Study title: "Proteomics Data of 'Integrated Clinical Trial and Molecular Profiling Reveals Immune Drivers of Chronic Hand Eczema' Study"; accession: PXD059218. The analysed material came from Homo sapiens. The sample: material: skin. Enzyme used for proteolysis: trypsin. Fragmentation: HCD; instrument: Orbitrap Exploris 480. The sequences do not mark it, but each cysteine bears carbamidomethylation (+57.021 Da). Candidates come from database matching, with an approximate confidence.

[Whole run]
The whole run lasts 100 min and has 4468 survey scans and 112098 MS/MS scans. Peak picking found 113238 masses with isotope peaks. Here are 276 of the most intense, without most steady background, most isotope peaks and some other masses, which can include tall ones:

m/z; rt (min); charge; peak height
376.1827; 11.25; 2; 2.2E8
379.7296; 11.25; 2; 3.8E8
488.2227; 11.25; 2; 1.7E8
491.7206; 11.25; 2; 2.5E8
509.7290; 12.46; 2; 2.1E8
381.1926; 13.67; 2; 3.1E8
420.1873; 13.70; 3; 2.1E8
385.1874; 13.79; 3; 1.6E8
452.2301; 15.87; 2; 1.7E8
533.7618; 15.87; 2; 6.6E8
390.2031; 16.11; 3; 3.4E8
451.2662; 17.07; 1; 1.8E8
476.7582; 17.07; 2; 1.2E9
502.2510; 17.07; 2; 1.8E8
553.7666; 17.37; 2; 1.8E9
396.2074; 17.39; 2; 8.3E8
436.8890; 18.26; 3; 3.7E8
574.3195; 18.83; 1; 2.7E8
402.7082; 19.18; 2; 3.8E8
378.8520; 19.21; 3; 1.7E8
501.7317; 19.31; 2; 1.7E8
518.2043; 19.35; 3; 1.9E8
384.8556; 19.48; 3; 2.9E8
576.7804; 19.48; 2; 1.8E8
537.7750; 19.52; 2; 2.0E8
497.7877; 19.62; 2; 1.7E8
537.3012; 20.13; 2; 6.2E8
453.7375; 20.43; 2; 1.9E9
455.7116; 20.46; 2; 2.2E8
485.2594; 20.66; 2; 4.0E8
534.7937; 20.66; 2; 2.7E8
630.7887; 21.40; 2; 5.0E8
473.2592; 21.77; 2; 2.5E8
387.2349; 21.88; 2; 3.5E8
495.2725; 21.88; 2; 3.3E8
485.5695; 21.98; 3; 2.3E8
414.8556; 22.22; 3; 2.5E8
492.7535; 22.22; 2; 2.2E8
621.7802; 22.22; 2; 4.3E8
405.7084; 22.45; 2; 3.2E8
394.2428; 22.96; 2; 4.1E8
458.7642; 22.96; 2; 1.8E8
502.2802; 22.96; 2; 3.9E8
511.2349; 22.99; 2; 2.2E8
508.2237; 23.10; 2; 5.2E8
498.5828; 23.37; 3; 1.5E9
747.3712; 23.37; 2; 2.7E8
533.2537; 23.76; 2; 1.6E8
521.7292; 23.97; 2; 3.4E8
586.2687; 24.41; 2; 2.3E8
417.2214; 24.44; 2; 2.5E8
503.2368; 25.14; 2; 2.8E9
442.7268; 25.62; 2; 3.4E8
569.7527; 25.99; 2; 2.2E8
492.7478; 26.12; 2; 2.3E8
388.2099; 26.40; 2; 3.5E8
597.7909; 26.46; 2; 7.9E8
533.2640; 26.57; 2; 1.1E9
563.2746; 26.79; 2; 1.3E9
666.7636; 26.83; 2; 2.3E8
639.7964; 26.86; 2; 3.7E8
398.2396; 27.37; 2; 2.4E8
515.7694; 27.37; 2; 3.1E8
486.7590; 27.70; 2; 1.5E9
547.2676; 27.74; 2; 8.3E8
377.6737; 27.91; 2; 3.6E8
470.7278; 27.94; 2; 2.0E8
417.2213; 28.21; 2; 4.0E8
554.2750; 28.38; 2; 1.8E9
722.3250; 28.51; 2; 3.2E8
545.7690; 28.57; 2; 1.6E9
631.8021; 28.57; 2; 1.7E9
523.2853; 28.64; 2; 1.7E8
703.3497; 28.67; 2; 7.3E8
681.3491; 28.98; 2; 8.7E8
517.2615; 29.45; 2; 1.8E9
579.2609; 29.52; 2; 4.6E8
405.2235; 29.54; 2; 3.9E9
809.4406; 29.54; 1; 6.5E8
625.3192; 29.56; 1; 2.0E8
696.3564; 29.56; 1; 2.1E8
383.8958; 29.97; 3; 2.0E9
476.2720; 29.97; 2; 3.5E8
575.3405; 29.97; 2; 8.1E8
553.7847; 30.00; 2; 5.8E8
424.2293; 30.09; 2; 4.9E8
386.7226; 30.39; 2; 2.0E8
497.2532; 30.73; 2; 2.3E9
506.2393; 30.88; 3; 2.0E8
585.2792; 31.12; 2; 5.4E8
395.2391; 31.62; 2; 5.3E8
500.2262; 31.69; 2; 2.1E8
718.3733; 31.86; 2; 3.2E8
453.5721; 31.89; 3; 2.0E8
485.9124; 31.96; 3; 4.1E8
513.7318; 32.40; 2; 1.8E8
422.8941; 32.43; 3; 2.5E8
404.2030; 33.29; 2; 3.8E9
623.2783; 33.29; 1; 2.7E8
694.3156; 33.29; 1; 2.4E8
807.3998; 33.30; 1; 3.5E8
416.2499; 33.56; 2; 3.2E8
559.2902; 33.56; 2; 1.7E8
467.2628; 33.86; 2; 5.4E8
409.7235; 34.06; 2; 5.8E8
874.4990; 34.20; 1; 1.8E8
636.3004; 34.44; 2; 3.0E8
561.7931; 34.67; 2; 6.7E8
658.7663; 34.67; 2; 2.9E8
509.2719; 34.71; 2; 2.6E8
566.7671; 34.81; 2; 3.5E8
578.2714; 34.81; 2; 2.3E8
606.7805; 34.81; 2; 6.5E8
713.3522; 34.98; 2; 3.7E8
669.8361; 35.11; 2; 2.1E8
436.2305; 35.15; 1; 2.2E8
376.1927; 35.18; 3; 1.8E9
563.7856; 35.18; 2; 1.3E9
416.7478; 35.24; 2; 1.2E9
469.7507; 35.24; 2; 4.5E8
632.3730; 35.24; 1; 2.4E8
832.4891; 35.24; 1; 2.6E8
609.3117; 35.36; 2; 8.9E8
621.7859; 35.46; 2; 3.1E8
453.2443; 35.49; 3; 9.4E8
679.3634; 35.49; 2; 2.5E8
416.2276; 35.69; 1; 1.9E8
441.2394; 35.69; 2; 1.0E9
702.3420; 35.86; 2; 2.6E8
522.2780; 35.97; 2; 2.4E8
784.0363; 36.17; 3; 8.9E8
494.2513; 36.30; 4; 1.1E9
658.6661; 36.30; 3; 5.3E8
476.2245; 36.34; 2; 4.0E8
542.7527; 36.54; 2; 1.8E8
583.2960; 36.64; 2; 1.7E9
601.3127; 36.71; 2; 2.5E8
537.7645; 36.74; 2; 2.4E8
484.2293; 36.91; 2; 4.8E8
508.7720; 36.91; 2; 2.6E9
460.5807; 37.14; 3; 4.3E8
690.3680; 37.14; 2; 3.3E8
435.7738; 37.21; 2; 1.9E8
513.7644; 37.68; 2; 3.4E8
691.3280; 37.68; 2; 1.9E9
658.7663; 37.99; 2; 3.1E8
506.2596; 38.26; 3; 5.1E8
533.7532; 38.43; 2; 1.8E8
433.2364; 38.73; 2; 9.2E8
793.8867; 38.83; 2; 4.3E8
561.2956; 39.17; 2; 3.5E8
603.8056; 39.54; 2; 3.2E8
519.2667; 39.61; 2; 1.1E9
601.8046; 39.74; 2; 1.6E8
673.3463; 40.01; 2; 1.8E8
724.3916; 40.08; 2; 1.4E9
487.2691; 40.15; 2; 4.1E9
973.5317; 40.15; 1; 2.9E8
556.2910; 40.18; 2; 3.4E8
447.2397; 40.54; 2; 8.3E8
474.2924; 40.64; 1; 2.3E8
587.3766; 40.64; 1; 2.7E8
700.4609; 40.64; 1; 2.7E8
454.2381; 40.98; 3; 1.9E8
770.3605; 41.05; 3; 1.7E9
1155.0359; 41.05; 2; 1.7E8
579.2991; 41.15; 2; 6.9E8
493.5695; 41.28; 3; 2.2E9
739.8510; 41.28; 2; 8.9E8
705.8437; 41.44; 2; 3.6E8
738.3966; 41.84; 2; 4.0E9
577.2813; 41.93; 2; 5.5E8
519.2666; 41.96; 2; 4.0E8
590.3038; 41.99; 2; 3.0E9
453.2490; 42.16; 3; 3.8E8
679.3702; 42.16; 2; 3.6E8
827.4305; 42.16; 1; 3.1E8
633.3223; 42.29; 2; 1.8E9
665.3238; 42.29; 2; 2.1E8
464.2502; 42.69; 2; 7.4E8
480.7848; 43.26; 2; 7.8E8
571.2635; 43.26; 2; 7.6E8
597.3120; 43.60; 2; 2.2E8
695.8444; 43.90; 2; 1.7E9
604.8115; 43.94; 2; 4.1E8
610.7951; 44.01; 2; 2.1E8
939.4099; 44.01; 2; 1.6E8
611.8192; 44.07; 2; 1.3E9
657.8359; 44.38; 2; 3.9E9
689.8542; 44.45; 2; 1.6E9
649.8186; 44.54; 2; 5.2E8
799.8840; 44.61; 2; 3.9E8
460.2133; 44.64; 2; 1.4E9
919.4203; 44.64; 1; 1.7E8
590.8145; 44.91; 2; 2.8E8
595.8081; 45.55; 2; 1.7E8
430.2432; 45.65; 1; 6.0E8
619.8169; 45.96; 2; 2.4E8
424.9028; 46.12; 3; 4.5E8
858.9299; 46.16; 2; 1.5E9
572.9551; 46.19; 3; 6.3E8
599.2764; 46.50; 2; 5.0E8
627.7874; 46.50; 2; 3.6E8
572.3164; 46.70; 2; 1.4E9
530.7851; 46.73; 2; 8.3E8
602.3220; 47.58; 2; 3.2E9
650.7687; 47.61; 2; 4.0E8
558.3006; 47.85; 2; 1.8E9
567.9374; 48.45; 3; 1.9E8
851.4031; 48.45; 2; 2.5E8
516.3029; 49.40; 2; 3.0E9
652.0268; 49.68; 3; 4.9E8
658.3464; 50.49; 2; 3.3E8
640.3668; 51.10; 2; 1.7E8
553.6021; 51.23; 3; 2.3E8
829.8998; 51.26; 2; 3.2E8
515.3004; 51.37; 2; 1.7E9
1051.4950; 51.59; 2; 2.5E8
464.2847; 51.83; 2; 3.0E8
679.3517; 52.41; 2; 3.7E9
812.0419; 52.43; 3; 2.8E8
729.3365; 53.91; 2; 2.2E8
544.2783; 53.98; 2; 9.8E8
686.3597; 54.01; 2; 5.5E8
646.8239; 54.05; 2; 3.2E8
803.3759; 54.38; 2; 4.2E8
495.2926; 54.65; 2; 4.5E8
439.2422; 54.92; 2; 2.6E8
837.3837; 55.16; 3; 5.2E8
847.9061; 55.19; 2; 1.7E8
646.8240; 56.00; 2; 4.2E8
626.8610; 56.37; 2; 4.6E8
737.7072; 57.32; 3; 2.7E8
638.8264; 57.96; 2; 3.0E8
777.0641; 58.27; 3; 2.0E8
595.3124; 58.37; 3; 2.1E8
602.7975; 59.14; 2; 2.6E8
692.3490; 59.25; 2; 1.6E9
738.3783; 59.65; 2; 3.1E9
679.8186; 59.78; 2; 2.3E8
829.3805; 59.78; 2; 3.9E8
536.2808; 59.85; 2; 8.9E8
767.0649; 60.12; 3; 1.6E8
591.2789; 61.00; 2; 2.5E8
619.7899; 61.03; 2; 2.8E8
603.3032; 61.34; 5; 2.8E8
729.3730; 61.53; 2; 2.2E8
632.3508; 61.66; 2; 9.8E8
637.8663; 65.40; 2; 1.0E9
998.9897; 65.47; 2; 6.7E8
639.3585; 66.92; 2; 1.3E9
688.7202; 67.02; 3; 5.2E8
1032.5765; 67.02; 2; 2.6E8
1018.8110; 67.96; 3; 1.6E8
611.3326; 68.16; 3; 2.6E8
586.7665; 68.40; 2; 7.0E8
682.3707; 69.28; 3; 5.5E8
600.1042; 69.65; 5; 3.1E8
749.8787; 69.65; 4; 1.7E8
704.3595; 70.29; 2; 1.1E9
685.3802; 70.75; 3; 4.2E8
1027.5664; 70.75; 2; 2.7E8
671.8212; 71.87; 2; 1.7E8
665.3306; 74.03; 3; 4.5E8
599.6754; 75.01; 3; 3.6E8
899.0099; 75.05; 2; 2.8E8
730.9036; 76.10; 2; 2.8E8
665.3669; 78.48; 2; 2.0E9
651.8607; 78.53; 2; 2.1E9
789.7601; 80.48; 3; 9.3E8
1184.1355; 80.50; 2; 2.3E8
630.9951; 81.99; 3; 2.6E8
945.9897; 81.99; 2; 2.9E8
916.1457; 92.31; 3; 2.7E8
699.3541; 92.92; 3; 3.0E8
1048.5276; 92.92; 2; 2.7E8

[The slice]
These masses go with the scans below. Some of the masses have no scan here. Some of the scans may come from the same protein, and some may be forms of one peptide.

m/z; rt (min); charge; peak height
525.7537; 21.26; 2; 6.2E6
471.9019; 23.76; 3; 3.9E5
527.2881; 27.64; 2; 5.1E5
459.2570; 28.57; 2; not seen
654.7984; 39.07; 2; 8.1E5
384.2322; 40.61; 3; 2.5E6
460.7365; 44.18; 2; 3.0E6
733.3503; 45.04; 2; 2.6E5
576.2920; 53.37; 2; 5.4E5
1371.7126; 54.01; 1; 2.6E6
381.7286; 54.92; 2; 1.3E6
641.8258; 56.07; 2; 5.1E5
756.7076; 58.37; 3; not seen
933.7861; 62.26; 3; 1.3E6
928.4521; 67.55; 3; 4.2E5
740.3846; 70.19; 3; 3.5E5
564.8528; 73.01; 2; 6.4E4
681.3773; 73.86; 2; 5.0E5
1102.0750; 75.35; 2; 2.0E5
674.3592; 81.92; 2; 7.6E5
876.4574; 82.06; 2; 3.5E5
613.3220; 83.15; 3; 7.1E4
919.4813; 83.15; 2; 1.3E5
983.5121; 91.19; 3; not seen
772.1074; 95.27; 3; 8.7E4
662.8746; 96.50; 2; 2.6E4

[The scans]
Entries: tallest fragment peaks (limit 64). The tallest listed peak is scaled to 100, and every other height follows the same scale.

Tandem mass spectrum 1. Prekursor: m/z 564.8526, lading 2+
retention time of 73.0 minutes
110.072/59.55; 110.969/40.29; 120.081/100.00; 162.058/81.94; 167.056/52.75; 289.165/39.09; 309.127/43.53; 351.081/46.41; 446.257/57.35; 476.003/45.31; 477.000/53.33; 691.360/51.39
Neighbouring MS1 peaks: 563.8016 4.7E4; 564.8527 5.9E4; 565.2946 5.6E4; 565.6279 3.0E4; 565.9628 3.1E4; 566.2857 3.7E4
Fragment annotation:
mz,ion
446.257,y4
Suggested sequence: VKVVSGIDLAK
Match confidence: 60%
Lower-ranked matches: another sequence or form, 40%
From: E3 ubiquitin-protein ligase NEDD4-like (NEDD4L, Q96PU5), if the peptide is right

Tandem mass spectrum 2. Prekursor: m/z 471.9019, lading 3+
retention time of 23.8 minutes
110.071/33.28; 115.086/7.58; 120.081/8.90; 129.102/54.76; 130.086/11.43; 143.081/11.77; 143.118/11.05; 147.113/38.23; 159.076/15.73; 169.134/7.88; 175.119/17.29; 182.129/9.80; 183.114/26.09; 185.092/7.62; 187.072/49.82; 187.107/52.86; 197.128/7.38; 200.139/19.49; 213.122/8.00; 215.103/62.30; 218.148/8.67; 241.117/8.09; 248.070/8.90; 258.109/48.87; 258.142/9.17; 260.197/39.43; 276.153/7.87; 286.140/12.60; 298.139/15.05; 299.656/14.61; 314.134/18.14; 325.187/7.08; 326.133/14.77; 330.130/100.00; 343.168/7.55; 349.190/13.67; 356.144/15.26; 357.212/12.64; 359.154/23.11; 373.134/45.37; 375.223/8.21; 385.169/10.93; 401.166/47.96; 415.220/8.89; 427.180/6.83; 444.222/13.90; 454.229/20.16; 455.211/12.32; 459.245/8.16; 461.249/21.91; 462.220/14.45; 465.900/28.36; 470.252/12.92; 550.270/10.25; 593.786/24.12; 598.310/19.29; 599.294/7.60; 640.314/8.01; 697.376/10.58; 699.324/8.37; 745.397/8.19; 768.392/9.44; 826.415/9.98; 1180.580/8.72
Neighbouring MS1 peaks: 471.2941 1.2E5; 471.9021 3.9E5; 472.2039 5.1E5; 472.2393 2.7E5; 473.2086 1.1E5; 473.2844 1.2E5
Fragment annotation:
mz,ion
175.119,y1 +R
461.249,y4 +AQS
598.310,y5 +H
299.656,y5²⁺
697.376,y6 +V
349.190,y6²⁺
826.415,y7 +E
470.252,y8²⁺ +L
550.270,y9²⁺ +C
593.786,y10²⁺ +S
444.222,y4-NH3
298.139,b3-NH3
699.324,b6-H2O
200.139,a2
465.900,p-H2O³⁺
110.071,immonium H
Suggested sequence: QVSCLEVHAQSR
Match confidence: 99%
From: Cytosolic phospholipase A2 epsilon (PLA2G4E, Q3MJ16)

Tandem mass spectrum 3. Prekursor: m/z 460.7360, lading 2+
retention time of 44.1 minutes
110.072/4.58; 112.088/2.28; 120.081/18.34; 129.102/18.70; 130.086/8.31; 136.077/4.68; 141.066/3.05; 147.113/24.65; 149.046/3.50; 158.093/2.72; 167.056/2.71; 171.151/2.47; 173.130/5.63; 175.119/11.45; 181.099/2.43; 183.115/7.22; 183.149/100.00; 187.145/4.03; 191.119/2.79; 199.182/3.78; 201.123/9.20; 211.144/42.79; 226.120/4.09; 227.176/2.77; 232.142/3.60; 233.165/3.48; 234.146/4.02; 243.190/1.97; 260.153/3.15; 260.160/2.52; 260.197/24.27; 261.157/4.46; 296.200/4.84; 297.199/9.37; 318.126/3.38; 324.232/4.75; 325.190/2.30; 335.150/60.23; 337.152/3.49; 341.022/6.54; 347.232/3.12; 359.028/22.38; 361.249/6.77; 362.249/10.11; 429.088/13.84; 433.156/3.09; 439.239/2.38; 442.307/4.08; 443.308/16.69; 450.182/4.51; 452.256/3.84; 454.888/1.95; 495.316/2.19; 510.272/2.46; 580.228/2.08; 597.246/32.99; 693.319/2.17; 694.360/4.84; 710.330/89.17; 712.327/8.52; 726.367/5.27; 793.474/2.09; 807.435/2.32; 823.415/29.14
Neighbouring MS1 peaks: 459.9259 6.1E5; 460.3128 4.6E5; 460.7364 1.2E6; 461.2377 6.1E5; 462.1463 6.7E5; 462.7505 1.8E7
Fragment annotation:
mz,ion
175.119,y1 +R
335.150,y2 +C
450.182,y3 +D
597.246,y4 +F
710.330,y5 +I
823.415,y6 +I
211.144,b2 +PI
324.232,b3 +I
158.093,y1-NH3
318.126,y2-NH3
183.149,a2
199.182,internal-II-CO
227.176,internal-II
112.088,immonium R-NH3
120.081,immonium F
Suggested sequence: PIIFDCR
Match confidence: 99%
From: Prohibitin 1 (PHB1, P35232)

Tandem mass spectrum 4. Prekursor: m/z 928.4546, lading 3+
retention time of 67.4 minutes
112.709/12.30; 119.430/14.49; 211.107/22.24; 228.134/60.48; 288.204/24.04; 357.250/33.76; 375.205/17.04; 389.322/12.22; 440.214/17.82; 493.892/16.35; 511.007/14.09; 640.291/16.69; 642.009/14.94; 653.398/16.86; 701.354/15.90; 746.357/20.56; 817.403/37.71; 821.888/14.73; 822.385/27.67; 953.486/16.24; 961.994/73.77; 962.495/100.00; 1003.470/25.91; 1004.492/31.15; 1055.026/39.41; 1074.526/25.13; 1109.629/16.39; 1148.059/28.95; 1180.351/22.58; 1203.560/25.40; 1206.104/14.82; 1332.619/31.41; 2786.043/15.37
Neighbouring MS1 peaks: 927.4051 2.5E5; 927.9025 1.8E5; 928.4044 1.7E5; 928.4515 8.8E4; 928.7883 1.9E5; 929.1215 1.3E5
Fragment annotation:
mz,ion
357.250,y3 +PLK
653.398,y6 +PAQ
1109.629,y9 +NWR
961.994,y16²⁺
1055.026,y18²⁺ +GE
1148.059,y20²⁺ +GE
228.134,b2 +LN
375.205,b3 +F
953.486,y16-NH3²⁺
211.107,b2-NH3
962.495,y16²⁺ iso1
Suggested sequence: LNFNGEGEPEELMVDNWRPAQPLK
Match confidence: 90%
From: Carbonic anhydrase 2 (CA2, P00918)

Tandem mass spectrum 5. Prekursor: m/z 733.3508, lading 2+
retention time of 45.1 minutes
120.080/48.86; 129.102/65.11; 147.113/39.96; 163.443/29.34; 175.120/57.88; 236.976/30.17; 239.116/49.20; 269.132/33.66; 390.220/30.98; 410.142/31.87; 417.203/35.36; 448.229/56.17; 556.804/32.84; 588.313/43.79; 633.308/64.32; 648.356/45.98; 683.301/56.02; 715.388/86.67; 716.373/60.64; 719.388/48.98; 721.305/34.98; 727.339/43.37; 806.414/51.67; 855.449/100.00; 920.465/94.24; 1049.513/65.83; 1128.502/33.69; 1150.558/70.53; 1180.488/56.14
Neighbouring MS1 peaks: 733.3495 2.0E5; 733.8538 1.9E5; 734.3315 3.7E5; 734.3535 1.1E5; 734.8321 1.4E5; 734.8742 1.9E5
Fragment annotation:
mz,ion
175.120,y1 +R
448.229,y3 +SW
648.356,y5 +TV
719.388,y6 +A
806.414,y7 +S
920.465,y8 +N
1049.513,y9 +E
1150.558,y10 +T
417.203,b4
Suggested sequence: SDITENSATVSWR
Match confidence: 99%
From: Tenascin (TNC, P24821)

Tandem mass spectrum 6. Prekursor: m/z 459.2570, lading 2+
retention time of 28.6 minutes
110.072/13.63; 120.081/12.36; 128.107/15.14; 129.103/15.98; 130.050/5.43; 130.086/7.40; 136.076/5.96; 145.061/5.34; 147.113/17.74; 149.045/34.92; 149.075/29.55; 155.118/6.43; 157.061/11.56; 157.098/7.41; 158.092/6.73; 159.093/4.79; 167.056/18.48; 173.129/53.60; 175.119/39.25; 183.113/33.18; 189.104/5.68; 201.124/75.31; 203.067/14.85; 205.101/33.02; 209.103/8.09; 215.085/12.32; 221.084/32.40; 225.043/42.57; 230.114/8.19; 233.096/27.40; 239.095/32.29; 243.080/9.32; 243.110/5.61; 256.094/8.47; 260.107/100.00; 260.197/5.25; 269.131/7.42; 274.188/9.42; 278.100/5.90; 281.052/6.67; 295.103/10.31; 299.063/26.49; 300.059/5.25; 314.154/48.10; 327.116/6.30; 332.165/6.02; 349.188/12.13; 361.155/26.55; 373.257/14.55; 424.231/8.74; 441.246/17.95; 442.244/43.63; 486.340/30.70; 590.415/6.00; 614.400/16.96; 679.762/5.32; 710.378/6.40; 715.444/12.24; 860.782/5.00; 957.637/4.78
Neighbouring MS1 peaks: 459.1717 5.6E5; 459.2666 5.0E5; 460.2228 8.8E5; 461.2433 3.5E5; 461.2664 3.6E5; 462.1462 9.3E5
Fragment annotation:
mz,ion
175.119,y1 +R
274.188,y2 +V
373.257,y3 +V
486.340,y4 +L
614.400,y5 +Q
715.444,y6 +T
203.067,b2 +SD
158.092,y1-NH3
Suggested sequence: SDTQLVVR
Match confidence: 90%
From: Stalled ribosome sensor GCN1 (GCN1, Q92616)

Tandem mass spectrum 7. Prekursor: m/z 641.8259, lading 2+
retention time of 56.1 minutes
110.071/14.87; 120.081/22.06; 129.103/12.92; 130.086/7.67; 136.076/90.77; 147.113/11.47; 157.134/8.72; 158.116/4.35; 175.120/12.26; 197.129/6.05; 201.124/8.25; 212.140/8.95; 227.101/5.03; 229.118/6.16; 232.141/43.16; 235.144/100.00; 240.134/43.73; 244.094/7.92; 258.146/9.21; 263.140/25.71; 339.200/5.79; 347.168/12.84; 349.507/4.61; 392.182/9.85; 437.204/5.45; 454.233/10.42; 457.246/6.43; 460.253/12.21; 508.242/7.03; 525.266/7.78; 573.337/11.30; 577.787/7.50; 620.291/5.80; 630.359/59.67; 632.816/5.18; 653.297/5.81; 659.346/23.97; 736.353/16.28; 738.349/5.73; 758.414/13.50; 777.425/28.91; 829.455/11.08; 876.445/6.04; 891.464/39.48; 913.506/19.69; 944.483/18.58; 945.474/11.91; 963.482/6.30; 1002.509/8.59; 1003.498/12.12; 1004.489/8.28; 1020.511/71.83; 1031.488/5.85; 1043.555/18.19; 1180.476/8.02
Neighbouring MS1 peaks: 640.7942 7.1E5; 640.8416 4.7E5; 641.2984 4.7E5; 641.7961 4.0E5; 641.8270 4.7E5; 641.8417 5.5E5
Fragment annotation:
mz,ion
175.120,y1 +R
232.141,y2 +G
347.168,y3 +D
460.253,y4 +I
573.337,y5 +L
630.359,y6 +G
777.425,y7 +F
891.464,y8 +N
1020.511,y9 +E
263.140,b2 +YV
392.182,b3 +E
653.297,b5 +NF
1002.509,y9-H2O
235.144,a2
632.816,p-H2O²⁺
201.124,internal-VE-CO
229.118,internal-VE
244.094,internal-EN
120.081,immonium F
136.076,immonium Y
Suggested sequence: YVENFGLIDGR
Match confidence: 99%
From: Signal peptidase complex subunit 2 (SPCS2, Q15005)

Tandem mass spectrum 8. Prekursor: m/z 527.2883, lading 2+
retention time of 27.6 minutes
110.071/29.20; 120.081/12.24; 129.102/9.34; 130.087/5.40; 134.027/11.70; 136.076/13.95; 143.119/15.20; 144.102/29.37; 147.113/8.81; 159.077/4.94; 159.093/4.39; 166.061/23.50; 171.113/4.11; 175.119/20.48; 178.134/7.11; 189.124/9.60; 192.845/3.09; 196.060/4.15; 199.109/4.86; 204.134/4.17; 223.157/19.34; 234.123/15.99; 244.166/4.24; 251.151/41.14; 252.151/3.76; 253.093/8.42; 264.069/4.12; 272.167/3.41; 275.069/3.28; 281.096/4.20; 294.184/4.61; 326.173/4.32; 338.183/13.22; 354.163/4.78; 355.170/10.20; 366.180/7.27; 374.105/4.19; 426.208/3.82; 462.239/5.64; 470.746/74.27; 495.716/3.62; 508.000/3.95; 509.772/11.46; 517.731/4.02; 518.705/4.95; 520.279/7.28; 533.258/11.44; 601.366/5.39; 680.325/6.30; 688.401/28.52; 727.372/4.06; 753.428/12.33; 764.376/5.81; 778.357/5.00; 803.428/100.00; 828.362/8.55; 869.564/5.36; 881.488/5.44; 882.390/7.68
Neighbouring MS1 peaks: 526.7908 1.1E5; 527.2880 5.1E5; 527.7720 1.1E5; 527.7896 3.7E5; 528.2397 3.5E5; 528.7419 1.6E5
Fragment annotation:
mz,ion
175.119,y1 +R
601.366,y5
688.401,y6 +S
803.428,y7 +D
470.746,y8²⁺ +H
251.151,b2 +LH
366.180,b3 +D
462.239,y8-NH3²⁺
223.157,a2
338.183,a3
253.093,internal-HD
110.071,immonium H
Suggested sequence: LHDSLAIER
Match confidence: 85%
Lower-ranked matches: another sequence or form, 15%
From: Signal peptidase complex subunit 2 (SPCS2, Q15005)

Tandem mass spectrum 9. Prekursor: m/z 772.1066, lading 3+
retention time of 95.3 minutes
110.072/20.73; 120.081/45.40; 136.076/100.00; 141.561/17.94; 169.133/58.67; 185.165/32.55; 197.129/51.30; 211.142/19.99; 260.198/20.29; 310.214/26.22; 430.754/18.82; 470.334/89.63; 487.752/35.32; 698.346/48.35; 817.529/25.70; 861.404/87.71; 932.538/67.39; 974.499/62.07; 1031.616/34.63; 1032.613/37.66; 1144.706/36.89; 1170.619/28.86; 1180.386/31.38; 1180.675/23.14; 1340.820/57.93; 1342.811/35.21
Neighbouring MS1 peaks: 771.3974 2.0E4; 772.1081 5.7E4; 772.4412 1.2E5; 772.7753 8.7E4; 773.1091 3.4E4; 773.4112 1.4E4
Fragment annotation:
mz,ion
260.198,y2 +LK
470.334,y4 +PL
817.529,y7 +SFL
932.538,y8 +D
1031.616,y9 +V
1144.706,y10 +L
1340.820,y12 +PV
698.346,b7
861.404,b8 +Y
974.499,b9 +I
1170.619,b11 +PV
169.133,internal-PV-CO
197.129,internal-PV
310.214,internal-IPV
120.081,immonium F
136.076,immonium Y
1032.613,y9 iso1
Suggested sequence: NPSGLTQYIPVLVDSFLPLLK
Match confidence: 90%
From: Stalled ribosome sensor GCN1 (GCN1, Q92616)

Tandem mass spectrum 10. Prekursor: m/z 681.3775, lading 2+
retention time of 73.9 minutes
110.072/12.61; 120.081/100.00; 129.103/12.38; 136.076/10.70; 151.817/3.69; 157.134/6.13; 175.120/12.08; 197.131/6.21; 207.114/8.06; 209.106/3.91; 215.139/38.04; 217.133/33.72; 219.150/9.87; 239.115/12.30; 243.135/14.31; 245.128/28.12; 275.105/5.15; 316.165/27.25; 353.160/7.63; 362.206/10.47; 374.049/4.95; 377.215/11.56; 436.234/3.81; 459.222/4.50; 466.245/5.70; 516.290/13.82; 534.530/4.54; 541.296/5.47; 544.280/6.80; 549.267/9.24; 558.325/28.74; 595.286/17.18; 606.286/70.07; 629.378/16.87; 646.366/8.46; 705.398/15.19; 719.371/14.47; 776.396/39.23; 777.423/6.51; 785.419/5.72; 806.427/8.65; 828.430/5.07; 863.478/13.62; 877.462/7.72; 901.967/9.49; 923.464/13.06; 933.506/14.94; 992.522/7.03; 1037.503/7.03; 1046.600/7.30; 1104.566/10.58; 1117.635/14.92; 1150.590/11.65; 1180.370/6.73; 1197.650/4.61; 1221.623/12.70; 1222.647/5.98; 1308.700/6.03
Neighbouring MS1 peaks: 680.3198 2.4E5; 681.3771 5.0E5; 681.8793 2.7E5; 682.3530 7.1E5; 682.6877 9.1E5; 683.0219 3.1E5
Fragment annotation:
mz,ion
362.206,y3 +TNK
558.325,y5 +PV
705.398,y6 +F
933.506,y8 +DI
1046.600,y9 +I
1117.635,y10 +A
245.128,b2 +PF
316.165,b3 +A
544.280,b5 +ID
129.103,y1-H2O
541.296,y5-NH3
1197.650,b11-H2O
217.133,a2
120.081,immonium F
Suggested sequence: PFAIDIFPVTNK
Match confidence: 99%
From: Inactive C-alpha-formylglycine-generating enzyme 2 (SUMF2, Q8NBJ7)

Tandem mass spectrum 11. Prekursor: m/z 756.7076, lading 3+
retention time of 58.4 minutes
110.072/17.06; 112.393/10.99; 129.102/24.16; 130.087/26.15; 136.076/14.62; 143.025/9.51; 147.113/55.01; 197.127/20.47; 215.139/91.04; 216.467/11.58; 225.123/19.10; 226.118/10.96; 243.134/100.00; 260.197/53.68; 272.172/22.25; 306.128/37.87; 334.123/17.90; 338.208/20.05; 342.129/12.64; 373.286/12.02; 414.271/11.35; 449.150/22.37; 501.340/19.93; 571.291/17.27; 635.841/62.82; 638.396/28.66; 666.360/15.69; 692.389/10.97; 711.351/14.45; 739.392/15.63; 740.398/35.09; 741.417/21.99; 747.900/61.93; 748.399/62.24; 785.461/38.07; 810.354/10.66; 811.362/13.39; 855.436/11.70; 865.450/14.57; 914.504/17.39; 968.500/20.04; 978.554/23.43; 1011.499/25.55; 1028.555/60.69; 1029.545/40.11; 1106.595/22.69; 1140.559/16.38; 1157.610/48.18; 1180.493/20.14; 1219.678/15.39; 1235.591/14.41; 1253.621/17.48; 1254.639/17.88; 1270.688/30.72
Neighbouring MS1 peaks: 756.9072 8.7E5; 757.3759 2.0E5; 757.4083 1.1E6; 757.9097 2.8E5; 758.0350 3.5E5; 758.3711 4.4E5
Fragment annotation:
mz,ion
147.113,y1 +K
414.271,y4 +APV
666.360,y6 +HD
865.450,y8 +AQ
978.554,y9 +I
1106.595,y10 +Q
1219.678,y11 +I
334.123,b2 +M[Oxidation]W
449.150,b3 +D
129.102,y1-H2O
130.087,y1-NH3
306.128,a2
110.072,immonium H
Suggested sequence: M[Oxidation]WDLSSNQAIQIAQHDAPVK
Match confidence: 90%
From: mRNA export factor RAE1 (RAE1, P78406)
Probable second peptide in the scan: ELLENEFHQILK (2+), giving b2 243.134, y2 260.197, y4 501.340, y5 638.396, y8 1028.555, b10 1253.621, y10 1270.688

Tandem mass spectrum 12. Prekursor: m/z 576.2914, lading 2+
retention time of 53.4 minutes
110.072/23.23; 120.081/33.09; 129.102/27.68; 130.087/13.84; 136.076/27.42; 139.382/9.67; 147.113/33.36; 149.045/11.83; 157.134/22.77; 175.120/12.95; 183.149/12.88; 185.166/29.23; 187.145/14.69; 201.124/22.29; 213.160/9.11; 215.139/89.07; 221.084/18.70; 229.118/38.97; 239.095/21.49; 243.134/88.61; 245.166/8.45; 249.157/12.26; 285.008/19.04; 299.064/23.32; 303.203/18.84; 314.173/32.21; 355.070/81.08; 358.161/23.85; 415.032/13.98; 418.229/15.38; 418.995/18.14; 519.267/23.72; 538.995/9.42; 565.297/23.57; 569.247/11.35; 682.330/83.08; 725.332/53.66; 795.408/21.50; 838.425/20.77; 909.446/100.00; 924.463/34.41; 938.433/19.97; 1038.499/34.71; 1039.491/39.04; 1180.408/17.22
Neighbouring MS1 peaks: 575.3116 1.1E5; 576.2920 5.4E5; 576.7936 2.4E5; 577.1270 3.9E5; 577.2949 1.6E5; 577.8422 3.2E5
Fragment annotation:
mz,ion
147.113,y1 +K
303.203,y3 +GV
418.229,y4 +D
565.297,y5 +F
725.332,y6 +C
838.425,y7 +L
909.446,y8 +A
1038.499,y9 +E
243.134,b2 +LE
314.173,b3 +A
129.102,y1-H2O
130.087,y1-NH3
215.139,a2
120.081,immonium F
Suggested sequence: LEALCFDGVK
Match confidence: 99%
From: Eukaryotic translation initiation factor 1A, Y-chromosomal (EIF1AY, O14602)
Probable second peptide in the scan: LDELYGTWR (2+), giving y1 175.120, b2 229.118, b3 358.161, y4 519.267, y5 682.330, y7 924.463, y8 1039.491

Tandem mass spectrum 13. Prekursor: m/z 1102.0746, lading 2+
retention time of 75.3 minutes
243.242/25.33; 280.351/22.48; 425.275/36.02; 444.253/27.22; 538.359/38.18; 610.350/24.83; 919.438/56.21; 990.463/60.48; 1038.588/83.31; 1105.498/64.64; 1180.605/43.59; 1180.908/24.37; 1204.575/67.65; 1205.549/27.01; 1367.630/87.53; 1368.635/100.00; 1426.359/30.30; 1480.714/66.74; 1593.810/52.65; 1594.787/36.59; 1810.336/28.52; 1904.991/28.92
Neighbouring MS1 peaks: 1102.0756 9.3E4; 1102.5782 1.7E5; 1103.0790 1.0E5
Fragment annotation:
mz,ion
919.438,y8
990.463,y9 +A
1105.498,y10 +D
1204.575,y11 +V
1367.630,y12 +Y
1480.714,y13 +L
1593.810,y14 +L
1904.991,y17 +PTL
610.350,b6
425.275,internal-PTLL
538.359,internal-PTLLL
1368.635,y12 iso1
Suggested sequence: IGQPTLLLYVDAGPETMTQR
Match confidence: 90%
From: Adenylate kinase isoenzyme 1 (AK1, P00568)

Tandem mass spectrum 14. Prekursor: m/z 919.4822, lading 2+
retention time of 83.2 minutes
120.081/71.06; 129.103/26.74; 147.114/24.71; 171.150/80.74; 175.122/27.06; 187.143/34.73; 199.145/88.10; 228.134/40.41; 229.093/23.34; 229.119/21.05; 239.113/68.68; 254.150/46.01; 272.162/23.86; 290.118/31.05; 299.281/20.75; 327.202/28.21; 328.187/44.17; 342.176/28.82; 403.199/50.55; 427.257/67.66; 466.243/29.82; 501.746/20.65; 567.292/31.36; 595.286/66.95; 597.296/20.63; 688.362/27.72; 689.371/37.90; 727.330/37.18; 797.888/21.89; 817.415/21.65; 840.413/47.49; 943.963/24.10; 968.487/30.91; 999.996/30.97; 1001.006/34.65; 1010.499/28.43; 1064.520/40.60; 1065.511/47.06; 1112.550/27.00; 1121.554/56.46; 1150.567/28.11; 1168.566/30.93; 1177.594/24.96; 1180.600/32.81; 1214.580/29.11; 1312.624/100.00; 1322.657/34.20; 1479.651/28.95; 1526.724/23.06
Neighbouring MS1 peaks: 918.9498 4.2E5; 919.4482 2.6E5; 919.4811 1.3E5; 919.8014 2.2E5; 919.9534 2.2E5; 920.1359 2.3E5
Fragment annotation:
mz,ion
147.114,y1 +K
567.292,y5
727.330,y6 +C
840.413,y7 +L
1010.499,y9 +GI
1168.566,y11 +GT
1312.624,y13 +GS
1526.724,y15 +DV
199.145,b2 +VV
427.257,b4 +LD
129.103,y1-H2O
272.162,y3-NH3
1150.567,y11-H2O
171.150,a2
328.187,internal-VLD
120.081,immonium F
Suggested sequence: VVLDVGSGTGILCMFAAK
Match confidence: 99%
From: Protein arginine N-methyltransferase 1 (PRMT1, Q99873)

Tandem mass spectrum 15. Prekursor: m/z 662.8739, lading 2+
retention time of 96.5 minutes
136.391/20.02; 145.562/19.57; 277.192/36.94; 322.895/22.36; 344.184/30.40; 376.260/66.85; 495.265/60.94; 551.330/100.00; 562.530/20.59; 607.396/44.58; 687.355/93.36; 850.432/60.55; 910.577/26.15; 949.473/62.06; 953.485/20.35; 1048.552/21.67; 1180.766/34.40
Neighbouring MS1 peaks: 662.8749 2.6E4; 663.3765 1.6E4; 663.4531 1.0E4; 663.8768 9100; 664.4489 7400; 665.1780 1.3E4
Fragment annotation:
mz,ion
376.260,y3 +TKK
850.432,b8
949.473,b9 +V
Suggested sequence: GHVAALDWVTKK
Match confidence: 55%
Lower-ranked matches: HGVAALDWVTKK, 5%; another sequence or form, 40%
Two adjacent residues could be the other way round.
From: WD repeat-containing protein 46 (WDR46, O15213), if the peptide is right

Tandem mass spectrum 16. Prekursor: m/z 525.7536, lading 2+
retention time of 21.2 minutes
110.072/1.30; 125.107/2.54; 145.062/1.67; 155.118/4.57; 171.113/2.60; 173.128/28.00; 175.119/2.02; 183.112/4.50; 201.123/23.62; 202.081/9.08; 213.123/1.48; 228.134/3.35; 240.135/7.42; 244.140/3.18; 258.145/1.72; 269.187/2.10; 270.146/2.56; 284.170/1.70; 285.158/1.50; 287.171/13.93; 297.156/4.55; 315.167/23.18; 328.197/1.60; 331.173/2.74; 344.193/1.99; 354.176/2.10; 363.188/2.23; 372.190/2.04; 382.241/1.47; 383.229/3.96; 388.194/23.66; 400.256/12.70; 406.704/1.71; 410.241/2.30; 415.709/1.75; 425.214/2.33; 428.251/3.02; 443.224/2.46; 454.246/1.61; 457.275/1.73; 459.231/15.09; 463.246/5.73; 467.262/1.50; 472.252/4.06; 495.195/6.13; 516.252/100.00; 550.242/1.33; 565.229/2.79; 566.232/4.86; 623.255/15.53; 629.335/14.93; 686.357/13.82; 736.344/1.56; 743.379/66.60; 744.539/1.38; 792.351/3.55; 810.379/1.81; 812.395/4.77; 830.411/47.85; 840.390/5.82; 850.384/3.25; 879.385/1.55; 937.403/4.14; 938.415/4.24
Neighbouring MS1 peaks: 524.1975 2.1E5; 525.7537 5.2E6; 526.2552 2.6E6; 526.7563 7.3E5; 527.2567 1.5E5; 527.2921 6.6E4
Fragment annotation:
mz,ion
175.119,y1 +R
736.344,y6
258.145,b2 +KE
315.167,b3 +G
443.224,b4 +Q
240.135,b2-H2O
297.156,b3-H2O
425.214,b4-H2O
287.171,a3
Suggested sequence: KEGQQSSMR
Match confidence: 45%
Lower-ranked matches: EKGQQSSMR, 5%; another sequence or form, 50%
Two adjacent residues could be the other way round.
From: Aryl hydrocarbon receptor nuclear translocator 2 (ARNT2, Q9HBZ2) (or a close relative), if the peptide is right

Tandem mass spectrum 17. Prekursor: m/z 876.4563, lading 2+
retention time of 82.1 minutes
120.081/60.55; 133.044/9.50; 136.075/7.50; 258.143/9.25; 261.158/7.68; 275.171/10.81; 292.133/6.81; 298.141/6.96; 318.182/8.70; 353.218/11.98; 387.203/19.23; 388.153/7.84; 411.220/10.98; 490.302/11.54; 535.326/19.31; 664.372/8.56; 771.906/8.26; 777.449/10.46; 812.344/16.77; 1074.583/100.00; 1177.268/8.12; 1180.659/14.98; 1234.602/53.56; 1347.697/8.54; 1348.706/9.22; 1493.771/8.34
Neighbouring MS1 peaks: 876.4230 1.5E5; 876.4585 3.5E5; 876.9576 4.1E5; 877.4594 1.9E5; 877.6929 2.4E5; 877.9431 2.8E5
Fragment annotation:
mz,ion
275.171,y2 +QK
535.326,y4 +FL
664.372,y5 +E
777.449,y6 +L
1074.583,y9 +PAE
1234.602,y10 +C
1347.697,y11 +L
318.182,b3 +LGF
258.143,y2-NH3
387.203,b4-H2O
261.158,internal-FL
298.141,internal-PAE
120.081,immonium F
133.044,immonium C(cam)
1348.706,y11 iso1
Suggested sequence: LGFSLCPAELEFLQK
Match confidence: 99%
From: Cytosolic phospholipase A2 epsilon (PLA2G4E, Q3MJ16)

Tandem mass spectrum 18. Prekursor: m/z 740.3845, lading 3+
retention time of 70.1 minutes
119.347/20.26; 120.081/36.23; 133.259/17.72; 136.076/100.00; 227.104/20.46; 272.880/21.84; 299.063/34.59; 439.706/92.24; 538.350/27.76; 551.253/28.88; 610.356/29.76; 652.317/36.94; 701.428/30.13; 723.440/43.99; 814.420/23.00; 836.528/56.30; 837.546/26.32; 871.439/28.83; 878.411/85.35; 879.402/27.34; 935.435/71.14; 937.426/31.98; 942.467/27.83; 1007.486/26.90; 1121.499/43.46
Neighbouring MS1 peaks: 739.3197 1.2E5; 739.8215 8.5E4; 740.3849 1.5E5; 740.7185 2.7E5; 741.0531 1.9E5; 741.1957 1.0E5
Relative to scan 13, the neutral mass is about 16.00 Da heavier. Recurring here: scan 13's b6. Moved by the same mass: that scan's y8 to 935.435, y10 to 1121.499.
Fragment annotation:
mz,ion
551.253,y4
652.317,y5 +T
878.411,y7 +PE
439.706,y7²⁺
935.435,y8 +G
1121.499,y10 +DA
610.356,b6
723.440,b7 +L
836.528,b8 +L
942.467,y9-CH4SO
227.104,internal-PE
701.428,internal-PTLLLY
136.076,immonium Y
Suggested sequence: IGQPTLLLYVDAGPETM[Oxidation]TQR
Match confidence: 90%
From: Adenylate kinase isoenzyme 1 (AK1, P00568)

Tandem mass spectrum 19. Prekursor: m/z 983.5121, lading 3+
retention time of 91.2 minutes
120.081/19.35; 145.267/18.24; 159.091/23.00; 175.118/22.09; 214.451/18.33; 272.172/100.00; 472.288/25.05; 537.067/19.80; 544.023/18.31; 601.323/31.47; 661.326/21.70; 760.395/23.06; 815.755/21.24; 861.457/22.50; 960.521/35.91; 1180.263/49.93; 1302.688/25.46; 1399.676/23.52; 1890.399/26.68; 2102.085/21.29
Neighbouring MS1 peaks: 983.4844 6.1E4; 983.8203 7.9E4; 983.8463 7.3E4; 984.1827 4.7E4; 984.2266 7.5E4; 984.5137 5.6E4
Fragment annotation:
mz,ion
175.118,y1 +R
272.172,y2 +P
472.288,y4 +TV
601.323,y5 +E
861.457,y7 +M[Oxidation]L
960.521,y8 +V
1302.688,y11 +QTL
120.081,immonium F
159.091,immonium W
Suggested sequence: AGVVSTGLIQNGDWTFQTLVM[Oxidation]LETVPR
Match confidence: 90%
From: HLA class II histocompatibility antigen, DR beta 3 chain (HLA-DRB3, P79483) (or a close relative)

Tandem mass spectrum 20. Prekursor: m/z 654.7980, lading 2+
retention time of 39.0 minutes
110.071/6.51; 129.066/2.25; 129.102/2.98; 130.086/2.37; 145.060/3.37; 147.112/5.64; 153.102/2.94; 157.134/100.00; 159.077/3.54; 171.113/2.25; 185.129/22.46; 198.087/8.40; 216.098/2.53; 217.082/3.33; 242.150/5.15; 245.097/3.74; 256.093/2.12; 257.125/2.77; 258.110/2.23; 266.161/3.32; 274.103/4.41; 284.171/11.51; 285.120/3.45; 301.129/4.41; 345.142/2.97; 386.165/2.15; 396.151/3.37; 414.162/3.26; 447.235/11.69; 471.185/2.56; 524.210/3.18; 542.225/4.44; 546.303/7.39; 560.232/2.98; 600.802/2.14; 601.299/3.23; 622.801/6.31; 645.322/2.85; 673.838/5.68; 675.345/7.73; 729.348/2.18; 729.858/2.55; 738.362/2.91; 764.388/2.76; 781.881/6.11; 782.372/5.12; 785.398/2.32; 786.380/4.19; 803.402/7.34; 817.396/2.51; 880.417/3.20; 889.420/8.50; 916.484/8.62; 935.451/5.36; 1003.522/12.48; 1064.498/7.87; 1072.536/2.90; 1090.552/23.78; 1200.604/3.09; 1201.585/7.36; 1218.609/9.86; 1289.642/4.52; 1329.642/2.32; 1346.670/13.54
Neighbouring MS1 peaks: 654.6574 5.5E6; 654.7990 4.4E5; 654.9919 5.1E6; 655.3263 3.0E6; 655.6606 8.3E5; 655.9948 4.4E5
Fragment annotation:
mz,ion
764.388,y6
935.451,y8 +GN
1064.498,y9 +E
245.097,b2 +PM[Oxidation]
622.801,p-CH4SO²⁺
Suggested sequence: PM[Oxidation]EGNFEEIAR
Match confidence: 25%
Lower-ranked matches: P[Oxidation]MEGNFEEIAR, 5%; another sequence or form, 70%
Too few site-determining ions to place the modification firmly.
From: DNA damage-binding protein 1 (DDB1, Q16531), if the peptide is right

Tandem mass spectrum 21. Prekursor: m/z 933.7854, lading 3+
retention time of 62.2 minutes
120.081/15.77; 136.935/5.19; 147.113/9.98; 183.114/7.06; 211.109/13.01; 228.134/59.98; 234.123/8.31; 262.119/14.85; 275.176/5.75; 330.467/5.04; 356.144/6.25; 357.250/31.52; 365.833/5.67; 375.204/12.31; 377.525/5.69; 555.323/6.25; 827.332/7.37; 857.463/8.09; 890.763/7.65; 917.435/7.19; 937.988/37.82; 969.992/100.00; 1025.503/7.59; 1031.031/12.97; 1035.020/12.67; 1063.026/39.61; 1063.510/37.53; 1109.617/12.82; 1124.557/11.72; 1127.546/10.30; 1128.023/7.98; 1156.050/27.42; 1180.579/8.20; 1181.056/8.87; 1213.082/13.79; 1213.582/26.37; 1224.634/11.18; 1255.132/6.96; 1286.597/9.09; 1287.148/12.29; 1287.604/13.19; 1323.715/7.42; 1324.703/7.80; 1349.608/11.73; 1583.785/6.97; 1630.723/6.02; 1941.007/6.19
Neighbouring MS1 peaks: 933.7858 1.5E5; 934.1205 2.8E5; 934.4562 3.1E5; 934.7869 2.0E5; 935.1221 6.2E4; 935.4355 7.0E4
Compared with scan 4, this peptide measures about 15.99 Da heavier. The peaks in common include that scan's b2, b3, y3 and y9. Moved by the same mass, divided by the ion's charge: scan 4's y16²⁺ to 969.992, y18²⁺ to 1063.026, y20²⁺ to 1156.050.
Fragment annotation:
mz,ion
147.113,y1 +K
357.250,y3 +PL
1109.617,y9
555.323,y9²⁺
1224.634,y10 +D
1323.715,y11 +V
969.992,y16²⁺
1063.026,y18²⁺ +GE
1127.546,y19²⁺ +E
1156.050,y20²⁺ +G
1213.082,y21²⁺ +N
1286.597,y22²⁺ +F
228.134,b2 +LN
375.204,b3 +F
937.988,y16-CH4SO²⁺
1025.503,y17-H2O²⁺
1031.031,y18-CH4SO²⁺
211.109,b2-NH3
234.123,internal-NF-CO
262.119,internal-NF
356.144,internal-EPE
120.081,immonium F
1213.582,y21²⁺ iso1
Suggested sequence: LNFNGEGEPEELM[Oxidation]VDNWRPAQPLK
Match confidence: 90%
From: Carbonic anhydrase 2 (CA2, P00918)

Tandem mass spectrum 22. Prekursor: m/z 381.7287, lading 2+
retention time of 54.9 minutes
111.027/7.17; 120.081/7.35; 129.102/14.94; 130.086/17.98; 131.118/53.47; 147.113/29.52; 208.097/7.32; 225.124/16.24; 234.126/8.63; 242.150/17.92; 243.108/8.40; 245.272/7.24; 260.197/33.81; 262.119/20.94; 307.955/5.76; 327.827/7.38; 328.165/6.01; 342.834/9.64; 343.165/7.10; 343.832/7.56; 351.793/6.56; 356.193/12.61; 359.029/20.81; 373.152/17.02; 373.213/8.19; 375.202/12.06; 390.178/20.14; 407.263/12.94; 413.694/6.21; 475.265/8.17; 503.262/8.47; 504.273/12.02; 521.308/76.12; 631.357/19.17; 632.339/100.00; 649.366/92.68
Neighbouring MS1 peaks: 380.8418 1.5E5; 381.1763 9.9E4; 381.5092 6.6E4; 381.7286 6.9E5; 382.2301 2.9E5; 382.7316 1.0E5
Fragment annotation: none
Suggested sequence: no reliable match

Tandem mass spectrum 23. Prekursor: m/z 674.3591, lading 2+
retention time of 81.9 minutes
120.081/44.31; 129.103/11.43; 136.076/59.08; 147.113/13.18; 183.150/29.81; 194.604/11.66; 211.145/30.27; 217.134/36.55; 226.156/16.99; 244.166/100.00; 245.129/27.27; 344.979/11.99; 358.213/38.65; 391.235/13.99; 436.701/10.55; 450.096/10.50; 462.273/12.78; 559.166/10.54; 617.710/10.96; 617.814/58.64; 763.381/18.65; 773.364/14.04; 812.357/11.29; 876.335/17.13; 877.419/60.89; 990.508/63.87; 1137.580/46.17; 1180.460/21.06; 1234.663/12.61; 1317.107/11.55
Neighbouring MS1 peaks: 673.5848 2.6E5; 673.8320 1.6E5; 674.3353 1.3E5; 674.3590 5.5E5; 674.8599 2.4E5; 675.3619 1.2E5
Fragment annotation:
mz,ion
147.113,y1 +K
244.166,y2 +P
391.235,y3 +F
462.273,y4 +A
763.381,y6 +WD
877.419,y7 +N
990.508,y8 +L
1137.580,y9 +F
617.814,y10²⁺ +P
211.145,b2 +LP
358.213,b3 +F
129.103,y1-H2O
226.156,y2-H2O
183.150,a2
217.134,internal-PF-CO
245.129,internal-PF
773.364,internal-PFLNWD
120.081,immonium F
Suggested sequence: LPFLNWDAFPK
Match confidence: 99%
From: Keratinocyte differentiation-associated protein (KRTDAP, P60985) (or a close relative)

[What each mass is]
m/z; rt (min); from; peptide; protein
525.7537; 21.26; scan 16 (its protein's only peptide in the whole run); KEGQQSSMR (only a guess); ARNT2 (or a close relative), if the peptide is right (rests on one peptide)
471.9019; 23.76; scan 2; QVSCLEVHAQSR; PLA2G4E
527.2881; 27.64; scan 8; LHDSLAIER; SPCS2
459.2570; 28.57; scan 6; SDTQLVVR; GCN1
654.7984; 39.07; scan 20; PM[Oxidation]EGNFEEIAR (only a guess); DDB1, if the peptide is right
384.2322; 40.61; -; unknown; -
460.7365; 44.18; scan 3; PIIFDCR; PHB1
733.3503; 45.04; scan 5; SDITENSATVSWR; TNC
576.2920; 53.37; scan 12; LEALCFDGVK; EIF1AY
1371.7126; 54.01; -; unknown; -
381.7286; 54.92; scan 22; unknown; -
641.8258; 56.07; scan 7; YVENFGLIDGR; SPCS2
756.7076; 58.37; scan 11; M[Oxidation]WDLSSNQAIQIAQHDAPVK; RAE1
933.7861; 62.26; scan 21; LNFNGEGEPEELM[Oxidation]VDNWRPAQPLK; CA2
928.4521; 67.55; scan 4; LNFNGEGEPEELMVDNWRPAQPLK; CA2
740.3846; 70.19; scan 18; IGQPTLLLYVDAGPETM[Oxidation]TQR; AK1
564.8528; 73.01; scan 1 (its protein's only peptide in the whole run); VKVVSGIDLAK (uncertain); NEDD4L, if the peptide is right (rests on one peptide)
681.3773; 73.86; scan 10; PFAIDIFPVTNK; SUMF2
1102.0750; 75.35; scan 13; IGQPTLLLYVDAGPETMTQR; AK1
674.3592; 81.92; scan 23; LPFLNWDAFPK; KRTDAP (or a close relative)
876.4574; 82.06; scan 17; LGFSLCPAELEFLQK; PLA2G4E
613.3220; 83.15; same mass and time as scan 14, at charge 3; VVLDVGSGTGILCMFAAK; PRMT1
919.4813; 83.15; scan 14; VVLDVGSGTGILCMFAAK; PRMT1
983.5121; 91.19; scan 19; AGVVSTGLIQNGDWTFQTLVM[Oxidation]LETVPR; HLA-DRB3 (or a close relative)
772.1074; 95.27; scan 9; NPSGLTQYIPVLVDSFLPLLK; GCN1
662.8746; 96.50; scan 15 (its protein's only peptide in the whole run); GHVAALDWVTKK (uncertain); WDR46, if the peptide is right (rests on one peptide)

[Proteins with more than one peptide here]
- Scans 2 and 17: 2 peptides of Cytosolic phospholipase A2 epsilon (PLA2G4E, Q3MJ16). These scans cover residues 206-217 and 333-347 of its 868 residues.
- Scans 6 and 9: 2 peptides of Stalled ribosome sensor GCN1 (GCN1, Q92616). These scans cover residues 869-889 and 1894-1901 of its 2671 residues.
- Scans 7 and 8: 2 peptides of Signal peptidase complex subunit 2 (SPCS2, Q15005). These scans cover residues 74-84 and 215-223 of its 226 residues.